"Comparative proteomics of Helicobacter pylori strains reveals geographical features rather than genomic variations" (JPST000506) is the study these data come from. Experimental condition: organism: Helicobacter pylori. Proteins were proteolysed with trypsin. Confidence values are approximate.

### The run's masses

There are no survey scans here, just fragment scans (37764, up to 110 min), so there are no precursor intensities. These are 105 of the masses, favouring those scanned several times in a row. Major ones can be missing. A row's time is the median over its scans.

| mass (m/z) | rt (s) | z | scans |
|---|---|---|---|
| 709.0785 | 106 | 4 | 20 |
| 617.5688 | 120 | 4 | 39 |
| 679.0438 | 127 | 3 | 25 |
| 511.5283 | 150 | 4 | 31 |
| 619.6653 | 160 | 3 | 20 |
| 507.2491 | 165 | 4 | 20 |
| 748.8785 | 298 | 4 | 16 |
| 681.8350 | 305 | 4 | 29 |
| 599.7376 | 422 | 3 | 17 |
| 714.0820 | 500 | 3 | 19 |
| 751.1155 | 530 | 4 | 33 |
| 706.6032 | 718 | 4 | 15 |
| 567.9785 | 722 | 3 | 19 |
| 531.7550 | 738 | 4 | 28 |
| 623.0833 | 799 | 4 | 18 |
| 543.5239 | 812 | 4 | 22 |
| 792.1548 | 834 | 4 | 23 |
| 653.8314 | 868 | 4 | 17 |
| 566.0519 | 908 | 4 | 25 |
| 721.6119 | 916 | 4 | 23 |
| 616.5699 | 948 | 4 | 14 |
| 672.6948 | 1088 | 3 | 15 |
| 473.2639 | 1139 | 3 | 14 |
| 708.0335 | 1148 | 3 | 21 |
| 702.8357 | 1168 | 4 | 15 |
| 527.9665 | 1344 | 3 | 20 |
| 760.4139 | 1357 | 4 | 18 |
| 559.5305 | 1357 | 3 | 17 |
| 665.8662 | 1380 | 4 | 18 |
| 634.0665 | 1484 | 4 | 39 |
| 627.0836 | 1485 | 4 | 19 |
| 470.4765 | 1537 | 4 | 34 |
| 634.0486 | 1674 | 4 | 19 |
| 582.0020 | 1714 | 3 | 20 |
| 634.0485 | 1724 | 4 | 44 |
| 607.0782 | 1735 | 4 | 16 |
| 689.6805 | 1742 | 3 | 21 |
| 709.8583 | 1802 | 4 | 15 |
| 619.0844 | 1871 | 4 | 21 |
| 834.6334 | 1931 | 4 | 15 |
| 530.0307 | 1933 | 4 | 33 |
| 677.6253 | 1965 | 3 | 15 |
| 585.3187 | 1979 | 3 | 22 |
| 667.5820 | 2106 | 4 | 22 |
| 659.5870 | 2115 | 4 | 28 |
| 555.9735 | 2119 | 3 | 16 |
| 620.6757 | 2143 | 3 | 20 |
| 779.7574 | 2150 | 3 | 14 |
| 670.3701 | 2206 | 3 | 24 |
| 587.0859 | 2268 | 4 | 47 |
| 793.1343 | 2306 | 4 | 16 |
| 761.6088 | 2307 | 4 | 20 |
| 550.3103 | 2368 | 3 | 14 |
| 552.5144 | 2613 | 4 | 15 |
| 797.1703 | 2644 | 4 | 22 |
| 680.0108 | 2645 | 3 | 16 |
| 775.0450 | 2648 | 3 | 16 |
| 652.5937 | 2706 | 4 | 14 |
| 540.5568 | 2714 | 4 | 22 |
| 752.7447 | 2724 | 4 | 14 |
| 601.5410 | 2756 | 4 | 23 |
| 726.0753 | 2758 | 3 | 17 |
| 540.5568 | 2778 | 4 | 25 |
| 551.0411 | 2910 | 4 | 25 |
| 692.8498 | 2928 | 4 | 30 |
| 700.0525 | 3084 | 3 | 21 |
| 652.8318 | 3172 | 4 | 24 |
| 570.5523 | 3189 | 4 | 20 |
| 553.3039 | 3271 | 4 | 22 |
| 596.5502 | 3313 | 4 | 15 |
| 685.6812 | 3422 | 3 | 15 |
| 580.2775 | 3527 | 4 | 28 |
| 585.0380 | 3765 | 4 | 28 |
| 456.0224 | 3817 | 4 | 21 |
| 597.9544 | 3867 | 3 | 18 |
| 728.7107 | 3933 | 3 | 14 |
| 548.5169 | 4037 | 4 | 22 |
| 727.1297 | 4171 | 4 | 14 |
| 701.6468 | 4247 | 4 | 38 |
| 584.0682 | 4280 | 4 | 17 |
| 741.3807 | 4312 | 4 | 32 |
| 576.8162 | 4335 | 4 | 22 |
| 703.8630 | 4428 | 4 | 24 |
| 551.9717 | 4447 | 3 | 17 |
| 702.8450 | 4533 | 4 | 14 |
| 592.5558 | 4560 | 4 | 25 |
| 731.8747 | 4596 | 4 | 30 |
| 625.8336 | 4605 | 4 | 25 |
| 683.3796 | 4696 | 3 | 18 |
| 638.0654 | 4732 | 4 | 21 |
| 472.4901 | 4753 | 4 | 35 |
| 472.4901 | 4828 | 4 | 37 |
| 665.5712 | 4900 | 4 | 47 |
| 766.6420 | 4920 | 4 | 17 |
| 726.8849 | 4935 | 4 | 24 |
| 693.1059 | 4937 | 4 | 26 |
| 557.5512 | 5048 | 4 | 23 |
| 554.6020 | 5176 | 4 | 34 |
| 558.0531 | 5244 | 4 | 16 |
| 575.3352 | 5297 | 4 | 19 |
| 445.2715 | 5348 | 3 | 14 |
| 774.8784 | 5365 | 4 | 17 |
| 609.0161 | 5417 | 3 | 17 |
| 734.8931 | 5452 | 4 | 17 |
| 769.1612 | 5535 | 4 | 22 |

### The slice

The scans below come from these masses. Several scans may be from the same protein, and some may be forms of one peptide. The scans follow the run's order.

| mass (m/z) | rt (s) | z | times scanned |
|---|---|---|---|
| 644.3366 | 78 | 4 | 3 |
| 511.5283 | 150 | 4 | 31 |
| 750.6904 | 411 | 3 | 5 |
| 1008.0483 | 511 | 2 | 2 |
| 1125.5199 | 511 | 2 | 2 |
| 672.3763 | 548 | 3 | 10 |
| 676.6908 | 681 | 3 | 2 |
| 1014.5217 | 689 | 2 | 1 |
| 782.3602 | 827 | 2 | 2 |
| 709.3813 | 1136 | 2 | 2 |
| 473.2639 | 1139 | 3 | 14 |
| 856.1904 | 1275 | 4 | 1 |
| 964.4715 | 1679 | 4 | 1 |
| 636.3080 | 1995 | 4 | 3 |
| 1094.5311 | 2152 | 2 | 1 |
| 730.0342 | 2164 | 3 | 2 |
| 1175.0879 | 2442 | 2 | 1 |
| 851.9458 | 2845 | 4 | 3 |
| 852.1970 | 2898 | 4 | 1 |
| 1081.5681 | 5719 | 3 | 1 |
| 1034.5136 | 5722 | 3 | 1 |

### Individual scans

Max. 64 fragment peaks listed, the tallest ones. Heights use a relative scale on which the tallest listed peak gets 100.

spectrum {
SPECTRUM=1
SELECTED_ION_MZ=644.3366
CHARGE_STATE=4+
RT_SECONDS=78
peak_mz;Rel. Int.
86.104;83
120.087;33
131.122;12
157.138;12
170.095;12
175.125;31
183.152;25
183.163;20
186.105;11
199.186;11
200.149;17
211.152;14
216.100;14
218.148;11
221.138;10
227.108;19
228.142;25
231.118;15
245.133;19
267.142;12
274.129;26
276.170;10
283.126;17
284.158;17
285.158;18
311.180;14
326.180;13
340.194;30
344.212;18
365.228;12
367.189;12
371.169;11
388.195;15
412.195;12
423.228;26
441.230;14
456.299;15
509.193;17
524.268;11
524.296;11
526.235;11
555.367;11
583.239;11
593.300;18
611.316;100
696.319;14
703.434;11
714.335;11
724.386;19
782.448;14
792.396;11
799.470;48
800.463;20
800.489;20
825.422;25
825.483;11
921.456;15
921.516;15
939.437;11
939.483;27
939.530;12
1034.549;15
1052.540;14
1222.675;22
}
Peptide call: IC[+57.0215]PIETPEGQNIGLINTLSTFTR
Estimated probability: 45%
Also possible: IC[+57.0215]PIETPEGQNIGLLNTLSTFTR, 45%
Fragment matches, taking the likeliest candidate:
611.316: y(5)
939.483: y(8)
423.228: y(3)
825.422: y(7)
1222.675: y(11)
724.386: y(6)
593.300: y(5)-18
921.456: y(8)-18
1034.549: y(9)-18
441.230: internal PIET
696.319: b(6)-18
371.169: b(3)
714.335: b(6)
524.268: y(4)
276.170: y(2)

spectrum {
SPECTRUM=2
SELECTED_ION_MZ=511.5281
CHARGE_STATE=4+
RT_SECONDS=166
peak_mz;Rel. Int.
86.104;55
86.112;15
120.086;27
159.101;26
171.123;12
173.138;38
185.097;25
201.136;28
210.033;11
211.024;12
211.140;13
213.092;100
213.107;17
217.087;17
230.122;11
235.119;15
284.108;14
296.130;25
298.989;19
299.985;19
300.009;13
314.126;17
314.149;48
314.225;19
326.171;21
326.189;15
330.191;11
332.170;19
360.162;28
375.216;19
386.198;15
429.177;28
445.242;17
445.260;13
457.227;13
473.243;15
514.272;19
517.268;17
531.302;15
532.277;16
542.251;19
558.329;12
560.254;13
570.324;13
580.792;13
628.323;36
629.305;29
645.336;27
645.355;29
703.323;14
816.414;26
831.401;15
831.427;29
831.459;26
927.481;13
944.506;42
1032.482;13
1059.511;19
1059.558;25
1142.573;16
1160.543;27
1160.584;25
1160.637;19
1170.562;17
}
Peptide call: SILPDFIPTDLWNRPMK
Estimated probability: 90%
Fragment matches:
944.506: y(7)
628.323: y(5)-17
645.355: y(5)
831.427: y(6)
1059.558: y(8)
1160.584: y(9)
514.272: y(4)-17
1142.573: y(9)-18
531.302: y(4)
927.481: y(7)-17
580.792: y(9)(2+)

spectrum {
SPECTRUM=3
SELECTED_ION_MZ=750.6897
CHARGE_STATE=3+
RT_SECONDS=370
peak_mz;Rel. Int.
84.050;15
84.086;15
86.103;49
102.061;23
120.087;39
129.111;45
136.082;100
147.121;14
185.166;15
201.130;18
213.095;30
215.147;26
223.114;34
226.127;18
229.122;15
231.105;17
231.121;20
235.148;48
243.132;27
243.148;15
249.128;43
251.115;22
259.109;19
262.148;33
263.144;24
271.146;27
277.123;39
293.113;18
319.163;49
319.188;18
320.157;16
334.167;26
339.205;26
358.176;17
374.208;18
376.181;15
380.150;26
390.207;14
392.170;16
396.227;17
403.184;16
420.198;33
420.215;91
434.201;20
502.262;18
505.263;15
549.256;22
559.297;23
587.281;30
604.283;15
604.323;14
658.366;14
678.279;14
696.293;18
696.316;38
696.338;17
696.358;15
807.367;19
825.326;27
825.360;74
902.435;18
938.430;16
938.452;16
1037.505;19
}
Peptide call: VYGLNGVMSYEVLEFETGDK
Estimated probability: 90%
Fragment matches:
420.215: y(4)
825.360: y(7)
319.163: y(3)
235.148: a(2)
696.316: y(6)
587.281: b(6)-17
380.150: internal SYE
263.144: b(2)
549.256: y(5)
807.367: y(7)-18
1037.505: y(9)
320.157: b(3)
403.184: y(4)-17
938.452: y(8)
390.207: internal LEF
604.323: b(6)

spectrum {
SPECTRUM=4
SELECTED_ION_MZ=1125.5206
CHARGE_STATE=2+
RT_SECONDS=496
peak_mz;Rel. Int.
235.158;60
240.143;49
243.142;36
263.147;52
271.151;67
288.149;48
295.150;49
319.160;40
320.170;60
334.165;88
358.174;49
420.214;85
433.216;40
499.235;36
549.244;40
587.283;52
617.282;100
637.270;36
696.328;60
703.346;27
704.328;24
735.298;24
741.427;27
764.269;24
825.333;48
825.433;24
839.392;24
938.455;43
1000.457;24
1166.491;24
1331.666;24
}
Same neutral mass as scan 3, in a different charge state, but 2 min later. Recurring here: that scan's y(3), y(4), y(5), y(6) and y(8).
Peptide call: VYGLNGVMSYEVLEFETGDK
Estimated probability: 90%
Fragment matches:
420.214: y(4)
696.328: y(6)
587.283: b(6)-17
938.455: y(8)
319.160: y(3)
549.244: y(5)

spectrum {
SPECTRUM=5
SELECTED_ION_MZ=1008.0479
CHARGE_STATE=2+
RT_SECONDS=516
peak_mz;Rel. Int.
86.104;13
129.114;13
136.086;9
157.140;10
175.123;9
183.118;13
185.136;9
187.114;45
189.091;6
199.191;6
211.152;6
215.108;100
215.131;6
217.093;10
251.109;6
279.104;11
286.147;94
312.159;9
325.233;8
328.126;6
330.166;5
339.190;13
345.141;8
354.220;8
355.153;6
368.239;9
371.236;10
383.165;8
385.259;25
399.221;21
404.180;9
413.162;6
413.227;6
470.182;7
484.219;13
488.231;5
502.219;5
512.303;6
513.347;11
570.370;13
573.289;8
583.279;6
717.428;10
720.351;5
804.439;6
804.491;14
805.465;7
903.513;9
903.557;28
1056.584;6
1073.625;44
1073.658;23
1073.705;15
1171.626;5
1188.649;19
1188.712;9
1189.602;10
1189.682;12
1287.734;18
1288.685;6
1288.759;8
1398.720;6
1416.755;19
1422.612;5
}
Peptide call: DVAILSEVDGIVSFGKPIR
Estimated probability: 99%
Fragment matches:
903.557: y(8)
385.259: y(3)
1073.658: y(10)
399.221: b(4)
1188.649: y(11)
1416.755: y(13)
1287.734: y(12)
570.370: y(5)
129.114: immonium R
513.347: y(4)
717.428: y(6)
512.303: b(5)
1171.626: y(11)-17

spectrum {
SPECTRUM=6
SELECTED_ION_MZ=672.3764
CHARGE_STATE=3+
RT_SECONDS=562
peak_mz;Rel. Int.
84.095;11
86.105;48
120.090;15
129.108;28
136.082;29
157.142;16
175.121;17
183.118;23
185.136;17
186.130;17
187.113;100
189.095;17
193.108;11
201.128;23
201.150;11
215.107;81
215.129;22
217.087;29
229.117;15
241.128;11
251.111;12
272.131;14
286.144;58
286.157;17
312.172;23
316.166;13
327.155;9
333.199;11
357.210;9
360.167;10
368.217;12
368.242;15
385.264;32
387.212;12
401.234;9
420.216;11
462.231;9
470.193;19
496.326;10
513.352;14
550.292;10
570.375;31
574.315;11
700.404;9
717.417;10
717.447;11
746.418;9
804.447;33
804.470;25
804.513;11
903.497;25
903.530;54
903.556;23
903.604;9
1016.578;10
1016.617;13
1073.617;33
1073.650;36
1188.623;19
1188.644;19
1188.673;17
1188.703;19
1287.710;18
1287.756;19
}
The same neutral mass as scan 5, in a different charge state. Shared peaks include that scan's y(4), y(5), y(10), y(11) and y(12).
Peptide call: DVAILSEVDGIVSFGKPIR
Estimated probability: 99%
Fragment matches:
215.107: b(2)
286.144: b(3)
903.530: y(8)
1073.650: y(10)
570.375: y(5)
804.470: y(7)
1287.756: y(12)
175.121: y(1)
1188.673: y(11)
513.352: y(4)
1016.617: y(9)
717.447: y(6)
496.326: y(4)-17
700.404: y(6)-17

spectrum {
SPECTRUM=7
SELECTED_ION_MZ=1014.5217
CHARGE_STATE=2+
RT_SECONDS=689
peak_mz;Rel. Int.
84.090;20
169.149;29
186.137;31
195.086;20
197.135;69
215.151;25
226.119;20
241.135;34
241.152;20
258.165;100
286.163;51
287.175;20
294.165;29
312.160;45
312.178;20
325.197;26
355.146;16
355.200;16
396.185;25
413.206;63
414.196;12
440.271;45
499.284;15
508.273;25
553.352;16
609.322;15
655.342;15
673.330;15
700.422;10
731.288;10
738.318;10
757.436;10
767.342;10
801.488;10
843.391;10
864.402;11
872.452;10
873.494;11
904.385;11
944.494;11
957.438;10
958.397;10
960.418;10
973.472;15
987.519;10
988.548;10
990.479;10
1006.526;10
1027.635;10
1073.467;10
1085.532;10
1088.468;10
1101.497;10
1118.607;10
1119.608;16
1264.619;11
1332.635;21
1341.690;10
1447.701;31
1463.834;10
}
Peptide call: WVVPVDTIMDATFIHGVK
Estimated probability: 60%
Also possible: something else, 40%
Fragment matches:
1447.701: y(13)
553.352: y(5)
700.422: y(6)
987.519: y(9)

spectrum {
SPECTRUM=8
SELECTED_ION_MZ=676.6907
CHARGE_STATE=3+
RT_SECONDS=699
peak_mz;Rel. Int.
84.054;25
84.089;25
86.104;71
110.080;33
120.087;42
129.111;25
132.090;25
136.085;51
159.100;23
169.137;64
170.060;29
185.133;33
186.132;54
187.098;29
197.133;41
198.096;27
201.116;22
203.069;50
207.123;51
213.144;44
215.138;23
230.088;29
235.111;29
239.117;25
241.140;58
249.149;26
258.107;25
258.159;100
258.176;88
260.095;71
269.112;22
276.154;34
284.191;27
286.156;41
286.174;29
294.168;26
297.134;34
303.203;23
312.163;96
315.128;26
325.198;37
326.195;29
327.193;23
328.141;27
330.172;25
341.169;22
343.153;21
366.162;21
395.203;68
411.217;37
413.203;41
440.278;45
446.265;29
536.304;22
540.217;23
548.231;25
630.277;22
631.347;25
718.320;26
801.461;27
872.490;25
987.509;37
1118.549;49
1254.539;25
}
Peptide call: WVVPVDTIMDATFIHGVK
Estimated probability: 90%
Fragment matches:
258.159: a(2)
1118.549: y(10)
286.156: b(2)
987.509: y(9)
286.174: y(3)-17
801.461: y(7)
872.490: y(8)
303.203: y(3)

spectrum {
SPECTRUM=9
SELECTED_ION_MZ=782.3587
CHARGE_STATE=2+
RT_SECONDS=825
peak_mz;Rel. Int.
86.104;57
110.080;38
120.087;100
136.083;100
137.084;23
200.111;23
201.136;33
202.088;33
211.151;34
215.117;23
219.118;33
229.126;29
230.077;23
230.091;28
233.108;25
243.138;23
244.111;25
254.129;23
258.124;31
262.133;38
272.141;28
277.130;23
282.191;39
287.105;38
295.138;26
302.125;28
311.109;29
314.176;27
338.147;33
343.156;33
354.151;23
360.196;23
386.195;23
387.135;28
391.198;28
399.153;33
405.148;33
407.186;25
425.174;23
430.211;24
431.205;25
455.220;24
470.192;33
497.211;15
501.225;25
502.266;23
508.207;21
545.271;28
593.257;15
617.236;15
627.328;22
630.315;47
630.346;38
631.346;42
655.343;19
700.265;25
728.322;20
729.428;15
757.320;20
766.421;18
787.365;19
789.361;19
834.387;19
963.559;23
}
Peptide call: not identified

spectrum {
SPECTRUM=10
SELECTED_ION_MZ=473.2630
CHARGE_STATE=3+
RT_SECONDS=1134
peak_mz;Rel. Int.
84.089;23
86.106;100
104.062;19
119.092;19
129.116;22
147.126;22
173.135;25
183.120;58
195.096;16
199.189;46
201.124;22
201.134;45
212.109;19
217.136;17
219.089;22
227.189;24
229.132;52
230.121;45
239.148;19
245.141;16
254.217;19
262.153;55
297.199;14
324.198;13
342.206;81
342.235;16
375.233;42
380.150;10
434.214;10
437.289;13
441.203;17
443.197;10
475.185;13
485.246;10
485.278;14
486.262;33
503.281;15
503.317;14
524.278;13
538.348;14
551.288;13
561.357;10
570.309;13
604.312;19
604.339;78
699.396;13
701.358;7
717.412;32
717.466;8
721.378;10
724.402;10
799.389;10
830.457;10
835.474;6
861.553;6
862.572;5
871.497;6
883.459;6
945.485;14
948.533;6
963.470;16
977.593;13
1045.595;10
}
Peptide call: EVLLDMLTQLDK
Estimated probability: 50%
Also possible: EVILDMLTQLDK, 50%
Fragment matches, taking the likeliest candidate:
342.206: b(3)
604.339: y(5)
486.262: y(4)-17
717.412: y(6)
201.124: a(2)
963.470: y(8)
503.281: y(4)
945.485: y(8)-18
485.278: y(4)-18
324.198: b(3)-18
570.309: b(5)
699.396: y(6)-18
830.457: y(7)-18
701.358: b(6)

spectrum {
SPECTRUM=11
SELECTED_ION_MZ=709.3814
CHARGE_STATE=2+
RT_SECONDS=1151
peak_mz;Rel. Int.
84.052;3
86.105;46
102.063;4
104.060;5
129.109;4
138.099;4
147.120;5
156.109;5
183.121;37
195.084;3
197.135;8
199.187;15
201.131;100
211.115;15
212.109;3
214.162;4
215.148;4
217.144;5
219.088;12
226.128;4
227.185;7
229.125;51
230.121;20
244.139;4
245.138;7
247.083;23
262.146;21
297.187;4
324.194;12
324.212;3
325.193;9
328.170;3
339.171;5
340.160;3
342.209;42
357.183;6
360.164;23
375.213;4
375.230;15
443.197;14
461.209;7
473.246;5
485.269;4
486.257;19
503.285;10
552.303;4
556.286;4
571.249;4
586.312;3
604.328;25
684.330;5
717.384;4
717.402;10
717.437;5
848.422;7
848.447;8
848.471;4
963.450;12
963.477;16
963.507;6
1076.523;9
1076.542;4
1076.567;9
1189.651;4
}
Peptide call: EVLLDMLTQLDK
Estimated probability: 50%
Also possible: EVILDMLTQLDK, 50%
Fragment matches, taking the likeliest candidate:
604.328: y(5)
486.257: y(4)-17
963.477: y(8)
375.230: y(3)
324.194: b(3)-18
503.285: y(4)
717.402: y(6)
1076.567: y(9)
848.447: y(7)
473.246: y(8)-18(2+)
485.269: y(4)-18
552.303: b(5)-18
1189.651: y(10)
586.312: y(5)-18

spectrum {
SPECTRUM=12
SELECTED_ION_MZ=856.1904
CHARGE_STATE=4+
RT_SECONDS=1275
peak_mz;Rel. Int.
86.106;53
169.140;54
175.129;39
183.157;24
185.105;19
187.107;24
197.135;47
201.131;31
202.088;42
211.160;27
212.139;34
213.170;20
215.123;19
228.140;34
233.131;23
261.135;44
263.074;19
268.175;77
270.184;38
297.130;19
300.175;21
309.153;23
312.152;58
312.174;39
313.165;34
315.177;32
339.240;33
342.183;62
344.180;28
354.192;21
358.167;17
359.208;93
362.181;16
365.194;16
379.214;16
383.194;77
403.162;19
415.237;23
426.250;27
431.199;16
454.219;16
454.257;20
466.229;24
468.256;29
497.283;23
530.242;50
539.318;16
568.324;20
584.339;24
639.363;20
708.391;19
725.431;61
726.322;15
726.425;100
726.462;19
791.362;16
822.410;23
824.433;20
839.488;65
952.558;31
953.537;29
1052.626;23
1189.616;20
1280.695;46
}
Peptide call: GIVSNIVPVADM[+15.9949]PYTADGEPVDIVLNPLGVPSR via the M+1 peak
Estimated probability: 40%
Also possible: something else, 60%
Fragment matches:
359.208: y(3)
839.488: y(8)
342.183: y(3)-17
725.431: y(7)
270.184: b(3)
952.558: y(9)
584.339: b(6)
497.283: y(5)-18
708.391: y(7)-17

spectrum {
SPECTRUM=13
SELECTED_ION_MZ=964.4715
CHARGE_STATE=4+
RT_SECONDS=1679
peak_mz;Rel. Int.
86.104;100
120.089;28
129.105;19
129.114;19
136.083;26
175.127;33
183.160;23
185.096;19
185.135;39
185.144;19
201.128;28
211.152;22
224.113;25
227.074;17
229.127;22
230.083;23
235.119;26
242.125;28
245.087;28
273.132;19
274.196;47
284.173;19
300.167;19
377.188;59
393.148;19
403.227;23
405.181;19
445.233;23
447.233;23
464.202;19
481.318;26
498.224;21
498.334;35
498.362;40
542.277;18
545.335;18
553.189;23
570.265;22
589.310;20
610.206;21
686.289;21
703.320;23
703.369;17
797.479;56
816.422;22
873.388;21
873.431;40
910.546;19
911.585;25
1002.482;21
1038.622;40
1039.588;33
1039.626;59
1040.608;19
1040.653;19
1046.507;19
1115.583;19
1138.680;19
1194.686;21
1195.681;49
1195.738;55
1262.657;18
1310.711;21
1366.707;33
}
Peptide call: EDENTGITSLVVNDYIPSGYKPSLFLEGINGEEVR
Estimated probability: 60%
Also possible: something else, 40%
Fragment matches:
873.431: y(8)
403.227: y(3)
816.422: y(7)
1002.482: y(9)
1115.583: y(10)
129.114: immonium R
1262.657: y(11)

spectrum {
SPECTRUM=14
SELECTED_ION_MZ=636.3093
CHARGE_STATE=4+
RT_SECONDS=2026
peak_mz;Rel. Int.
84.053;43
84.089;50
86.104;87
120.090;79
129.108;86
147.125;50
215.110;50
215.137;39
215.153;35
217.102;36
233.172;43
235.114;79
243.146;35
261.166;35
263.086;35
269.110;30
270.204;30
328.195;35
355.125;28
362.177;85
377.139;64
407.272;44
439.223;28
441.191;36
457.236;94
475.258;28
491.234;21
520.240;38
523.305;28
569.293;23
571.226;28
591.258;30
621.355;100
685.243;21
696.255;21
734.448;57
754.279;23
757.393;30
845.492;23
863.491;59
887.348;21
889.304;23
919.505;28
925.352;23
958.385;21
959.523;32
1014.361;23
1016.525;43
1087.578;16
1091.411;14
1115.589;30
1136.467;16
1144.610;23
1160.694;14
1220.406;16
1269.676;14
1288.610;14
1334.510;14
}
Peptide call: FNDM[+15.9949]AGNEEAKEEVVEIVDFLK
Estimated probability: 60%
Also possible: something else, 40%
Fragment matches:
621.355: y(5)
377.139: b(3)
863.491: y(7)
734.448: y(6)
407.272: y(3)
845.492: y(7)-18
1334.510: b(12)-18

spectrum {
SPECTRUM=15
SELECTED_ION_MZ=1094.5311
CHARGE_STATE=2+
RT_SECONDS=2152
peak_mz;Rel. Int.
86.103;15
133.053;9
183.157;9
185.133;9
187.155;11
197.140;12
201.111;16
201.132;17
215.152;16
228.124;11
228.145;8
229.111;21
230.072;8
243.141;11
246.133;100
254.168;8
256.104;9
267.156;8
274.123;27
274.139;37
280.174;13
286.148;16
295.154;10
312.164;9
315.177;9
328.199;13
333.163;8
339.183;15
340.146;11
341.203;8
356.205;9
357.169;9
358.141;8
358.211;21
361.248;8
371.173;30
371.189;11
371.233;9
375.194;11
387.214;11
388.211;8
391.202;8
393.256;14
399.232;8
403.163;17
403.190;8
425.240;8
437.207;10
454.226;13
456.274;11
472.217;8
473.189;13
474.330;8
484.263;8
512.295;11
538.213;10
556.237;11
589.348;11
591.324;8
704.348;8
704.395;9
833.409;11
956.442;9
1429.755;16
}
Peptide call: C[+57.0215]IELNEPIC[+57.0215]ILEDDITLK
Estimated probability: 90%
Fragment matches:
274.123: b(2)
403.163: b(3)
1429.755: y(12)
833.409: y(7)
589.348: y(5)
704.395: y(6)
474.330: y(4)
361.248: y(3)

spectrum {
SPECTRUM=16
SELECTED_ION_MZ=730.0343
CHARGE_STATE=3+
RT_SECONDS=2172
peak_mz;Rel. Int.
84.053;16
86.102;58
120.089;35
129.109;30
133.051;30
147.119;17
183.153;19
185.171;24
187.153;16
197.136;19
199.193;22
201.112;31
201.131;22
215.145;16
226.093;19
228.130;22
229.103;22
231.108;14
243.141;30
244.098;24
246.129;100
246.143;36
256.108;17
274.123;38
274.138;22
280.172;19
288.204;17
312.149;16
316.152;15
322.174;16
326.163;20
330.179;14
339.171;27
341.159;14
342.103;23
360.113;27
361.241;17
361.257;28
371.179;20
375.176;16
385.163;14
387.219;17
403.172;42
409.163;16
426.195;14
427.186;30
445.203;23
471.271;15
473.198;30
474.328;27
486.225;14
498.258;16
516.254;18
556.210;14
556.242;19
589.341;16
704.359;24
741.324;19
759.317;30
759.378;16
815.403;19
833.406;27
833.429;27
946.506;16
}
The same neutral mass as scan 15, at another charge and at about the same time. The peaks in common include scan 15's b(2), b(3), y(3) and y(4).
Peptide call: C[+57.0215]IELNEPIC[+57.0215]ILEDDITLK
Estimated probability: 90%
Fragment matches:
246.129: a(2)
403.172: b(3)
274.123: b(2)
474.328: y(4)
833.429: y(7)
371.179: internal PIC[+57.0215]
815.403: y(7)-18
741.324: b(6)-18
516.254: b(4)
361.241: y(3)
256.108: b(2)-18
375.176: a(3)
946.506: y(8)

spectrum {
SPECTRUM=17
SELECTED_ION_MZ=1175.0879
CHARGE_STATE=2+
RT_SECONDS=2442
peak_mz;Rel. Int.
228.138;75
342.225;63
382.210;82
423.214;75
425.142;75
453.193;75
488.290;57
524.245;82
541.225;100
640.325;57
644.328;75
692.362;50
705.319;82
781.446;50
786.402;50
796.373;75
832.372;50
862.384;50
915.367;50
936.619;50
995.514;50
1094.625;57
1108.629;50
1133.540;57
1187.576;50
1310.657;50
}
Peptide call: GVAANLEEDSVGVIVFGFGNNIK
Estimated probability: 60%
Also possible: something else, 40%
Fragment matches:
228.138: b(3)
488.290: y(4)
692.362: y(6)
995.514: y(9)
1108.629: y(10)

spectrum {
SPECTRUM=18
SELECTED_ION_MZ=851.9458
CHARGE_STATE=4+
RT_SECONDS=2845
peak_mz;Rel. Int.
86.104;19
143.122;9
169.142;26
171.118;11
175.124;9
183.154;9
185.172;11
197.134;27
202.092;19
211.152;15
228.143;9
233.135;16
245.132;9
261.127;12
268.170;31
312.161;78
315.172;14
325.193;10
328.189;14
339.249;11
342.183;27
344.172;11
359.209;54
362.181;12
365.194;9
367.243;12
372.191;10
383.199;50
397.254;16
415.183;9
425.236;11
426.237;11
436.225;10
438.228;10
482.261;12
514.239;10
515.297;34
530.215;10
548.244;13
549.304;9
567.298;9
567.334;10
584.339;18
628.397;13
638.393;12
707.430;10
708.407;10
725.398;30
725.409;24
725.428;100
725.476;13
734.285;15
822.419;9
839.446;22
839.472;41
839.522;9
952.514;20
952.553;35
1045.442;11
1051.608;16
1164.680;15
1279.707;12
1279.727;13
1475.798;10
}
Peptide call: GIVSNIVPVADMPYTADGEPVDIVLNPLGVPSR
Estimated probability: 90%
Fragment matches:
725.428: y(7)
359.209: y(3)
839.472: y(8)
952.553: y(9)
515.297: y(5)
342.183: y(3)-17
584.339: b(6)
1051.608: y(10)
1279.727: y(12)
425.236: internal PVDI
708.407: y(7)-17
707.430: y(7)-18

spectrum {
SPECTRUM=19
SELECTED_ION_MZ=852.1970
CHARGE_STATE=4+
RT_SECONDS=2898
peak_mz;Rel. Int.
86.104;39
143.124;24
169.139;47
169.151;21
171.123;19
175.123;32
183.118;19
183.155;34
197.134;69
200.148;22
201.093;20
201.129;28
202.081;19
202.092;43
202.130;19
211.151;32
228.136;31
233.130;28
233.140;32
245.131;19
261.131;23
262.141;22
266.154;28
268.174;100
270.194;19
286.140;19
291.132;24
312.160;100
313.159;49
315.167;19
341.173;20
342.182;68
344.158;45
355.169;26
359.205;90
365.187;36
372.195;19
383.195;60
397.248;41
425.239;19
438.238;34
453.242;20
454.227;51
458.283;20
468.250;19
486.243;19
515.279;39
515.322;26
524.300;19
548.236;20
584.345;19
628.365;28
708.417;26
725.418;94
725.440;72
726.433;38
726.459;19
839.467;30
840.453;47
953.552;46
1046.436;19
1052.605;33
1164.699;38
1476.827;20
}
Against scan 18, this peptide measures about 1.00 Da heavier. Shared peaks include scan 18's b(6), y(3) and y(7). Shifted by that mass: scan 18's y(9) to 953.552, y(10) to 1052.605.
Peptide call: GIVSNIVPVADMPYTADGEPVDIVLN[+0.9840]PLGVPSR
Estimated probability: 60%
Also possible: something else, 40%
Fragment matches:
359.205: y(3)
725.440: y(7)
342.182: y(3)-17
383.195: internal PVAD
454.227: b(5)-17
840.453: y(8)
953.552: y(9)
1052.605: y(10)
708.417: y(7)-17
548.236: internal PYTAD
453.242: b(5)-18
1476.827: y(14)
425.239: internal PVDI
584.345: b(6)
315.167: internal SNI
286.140: internal VAD

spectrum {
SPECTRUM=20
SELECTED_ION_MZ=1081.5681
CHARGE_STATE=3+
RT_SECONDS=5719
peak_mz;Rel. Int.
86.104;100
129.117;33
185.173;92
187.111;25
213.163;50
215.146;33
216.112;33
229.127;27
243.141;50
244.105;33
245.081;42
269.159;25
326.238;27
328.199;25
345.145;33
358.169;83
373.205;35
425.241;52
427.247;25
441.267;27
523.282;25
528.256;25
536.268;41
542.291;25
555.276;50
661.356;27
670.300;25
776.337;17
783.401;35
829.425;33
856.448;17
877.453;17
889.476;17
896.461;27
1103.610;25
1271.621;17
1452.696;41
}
Peptide call: VLLEDVIDPITNEILLYADTLIDEEGAKK
Estimated probability: 90%
Fragment matches:
213.163: b(2)
1452.696: y(13)
783.401: y(14)(2+)
326.238: b(3)
661.356: y(6)
1103.610: y(10)
889.476: y(8)

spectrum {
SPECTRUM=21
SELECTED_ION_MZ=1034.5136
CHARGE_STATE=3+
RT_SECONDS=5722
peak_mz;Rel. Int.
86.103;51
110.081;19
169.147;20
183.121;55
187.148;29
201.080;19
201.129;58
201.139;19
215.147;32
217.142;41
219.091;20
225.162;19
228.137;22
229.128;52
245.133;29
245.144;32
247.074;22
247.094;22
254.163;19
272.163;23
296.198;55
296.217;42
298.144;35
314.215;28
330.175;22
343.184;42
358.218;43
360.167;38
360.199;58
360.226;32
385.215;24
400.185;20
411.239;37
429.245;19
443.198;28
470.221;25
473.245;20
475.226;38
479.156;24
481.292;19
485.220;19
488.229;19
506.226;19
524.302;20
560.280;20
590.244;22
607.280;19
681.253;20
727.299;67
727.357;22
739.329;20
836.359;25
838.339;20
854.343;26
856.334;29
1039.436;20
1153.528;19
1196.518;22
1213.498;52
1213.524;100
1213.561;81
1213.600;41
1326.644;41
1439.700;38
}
Peptide call: VTLMDLSSSMLVGVAASLIPFLEHDDANR
Estimated probability: 90%
Fragment matches:
1213.561: y(10)
727.299: y(6)
360.199: y(3)
296.198: b(3)-18
1326.644: y(11)
475.226: y(4)
1439.700: y(12)
590.244: y(5)
1196.518: y(10)-17
838.339: y(7)-18
473.245: internal LMDL
560.280: b(5)
607.280: y(10)(2+)
485.220: y(8)(2+)

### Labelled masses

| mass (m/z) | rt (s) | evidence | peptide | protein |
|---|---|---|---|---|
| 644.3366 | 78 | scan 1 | IC[+57.0215]PIETPEGQNIGLINTLSTFTR (I or L uncertain) | a variant or close relative of rpoBC |
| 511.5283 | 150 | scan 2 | SILPDFIPTDLWNRPMK | rpoBC |
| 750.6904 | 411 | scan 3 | VYGLNGVMSYEVLEFETGDK | atpA |
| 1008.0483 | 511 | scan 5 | DVAILSEVDGIVSFGKPIR | rpoBC |
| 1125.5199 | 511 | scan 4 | VYGLNGVMSYEVLEFETGDK | atpA |
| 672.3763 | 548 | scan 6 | DVAILSEVDGIVSFGKPIR | rpoBC |
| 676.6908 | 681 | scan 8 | WVVPVDTIMDATFIHGVK | Lipooligosaccharide 5G8 epitope biosynthesis-associated protein (Lex2B) (A0A1Q9J9I2) |
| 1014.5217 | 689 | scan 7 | WVVPVDTIMDATFIHGVK (uncertain) | Lipooligosaccharide 5G8 epitope biosynthesis-associated protein (Lex2B) (A0A1Q9J9I2), if the peptide is right |
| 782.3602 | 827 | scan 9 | unlabelled | - |
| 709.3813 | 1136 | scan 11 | EVLLDMLTQLDK (I or L uncertain) | rpoBC |
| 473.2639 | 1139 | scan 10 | EVLLDMLTQLDK (I or L uncertain) | rpoBC |
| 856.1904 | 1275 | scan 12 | GIVSNIVPVADM[+15.9949]PYTADGEPVDIVLNPLGVPSR via the M+1 peak (only a guess) | rpoBC, if the peptide is right |
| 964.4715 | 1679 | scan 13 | EDENTGITSLVVNDYIPSGYKPSLFLEGINGEEVR (uncertain) | a variant or close relative of rpoBC, if the peptide is right |
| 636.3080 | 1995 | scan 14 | FNDM[+15.9949]AGNEEAKEEVVEIVDFLK (uncertain) | ftsH, if the peptide is right |
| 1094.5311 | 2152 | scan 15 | C[+57.0215]IELNEPIC[+57.0215]ILEDDITLK | Lipooligosaccharide 5G8 epitope biosynthesis-associated protein (Lex2B) (A0A1Q9J9I2) |
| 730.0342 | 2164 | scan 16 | C[+57.0215]IELNEPIC[+57.0215]ILEDDITLK | Lipooligosaccharide 5G8 epitope biosynthesis-associated protein (Lex2B) (A0A1Q9J9I2) |
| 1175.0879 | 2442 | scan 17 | GVAANLEEDSVGVIVFGFGNNIK (uncertain) | atpA, if the peptide is right |
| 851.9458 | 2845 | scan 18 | GIVSNIVPVADMPYTADGEPVDIVLNPLGVPSR | rpoBC |
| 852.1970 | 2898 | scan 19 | GIVSNIVPVADMPYTADGEPVDIVLN[+0.9840]PLGVPSR (uncertain) | rpoBC, if the peptide is right |
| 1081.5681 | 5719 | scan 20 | VLLEDVIDPITNEILLYADTLIDEEGAKK | rpoBC |
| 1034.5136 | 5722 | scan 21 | VTLMDLSSSMLVGVAASLIPFLEHDDANR | rpoBC |

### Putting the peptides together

- Scans 1, 2, 5, 6, 10, 11, 18, 20 and 21: 7 peptides of Bifunctional DNA-directed RNA polymerase subunit beta-beta' (rpoBC, Q9ZK23) or of its close relatives. Scans 12, 13 and 19 may belong here too.
- Scans 8, 15 and 16: 2 peptides of Lipooligosaccharide 5G8 epitope biosynthesis-associated protein (Lex2B) (BIZ48_03705, A0A1Q9J9I2). These scans cover residues 114-131 and 210-227 of its 273 residues. Scan 7 may belong here too.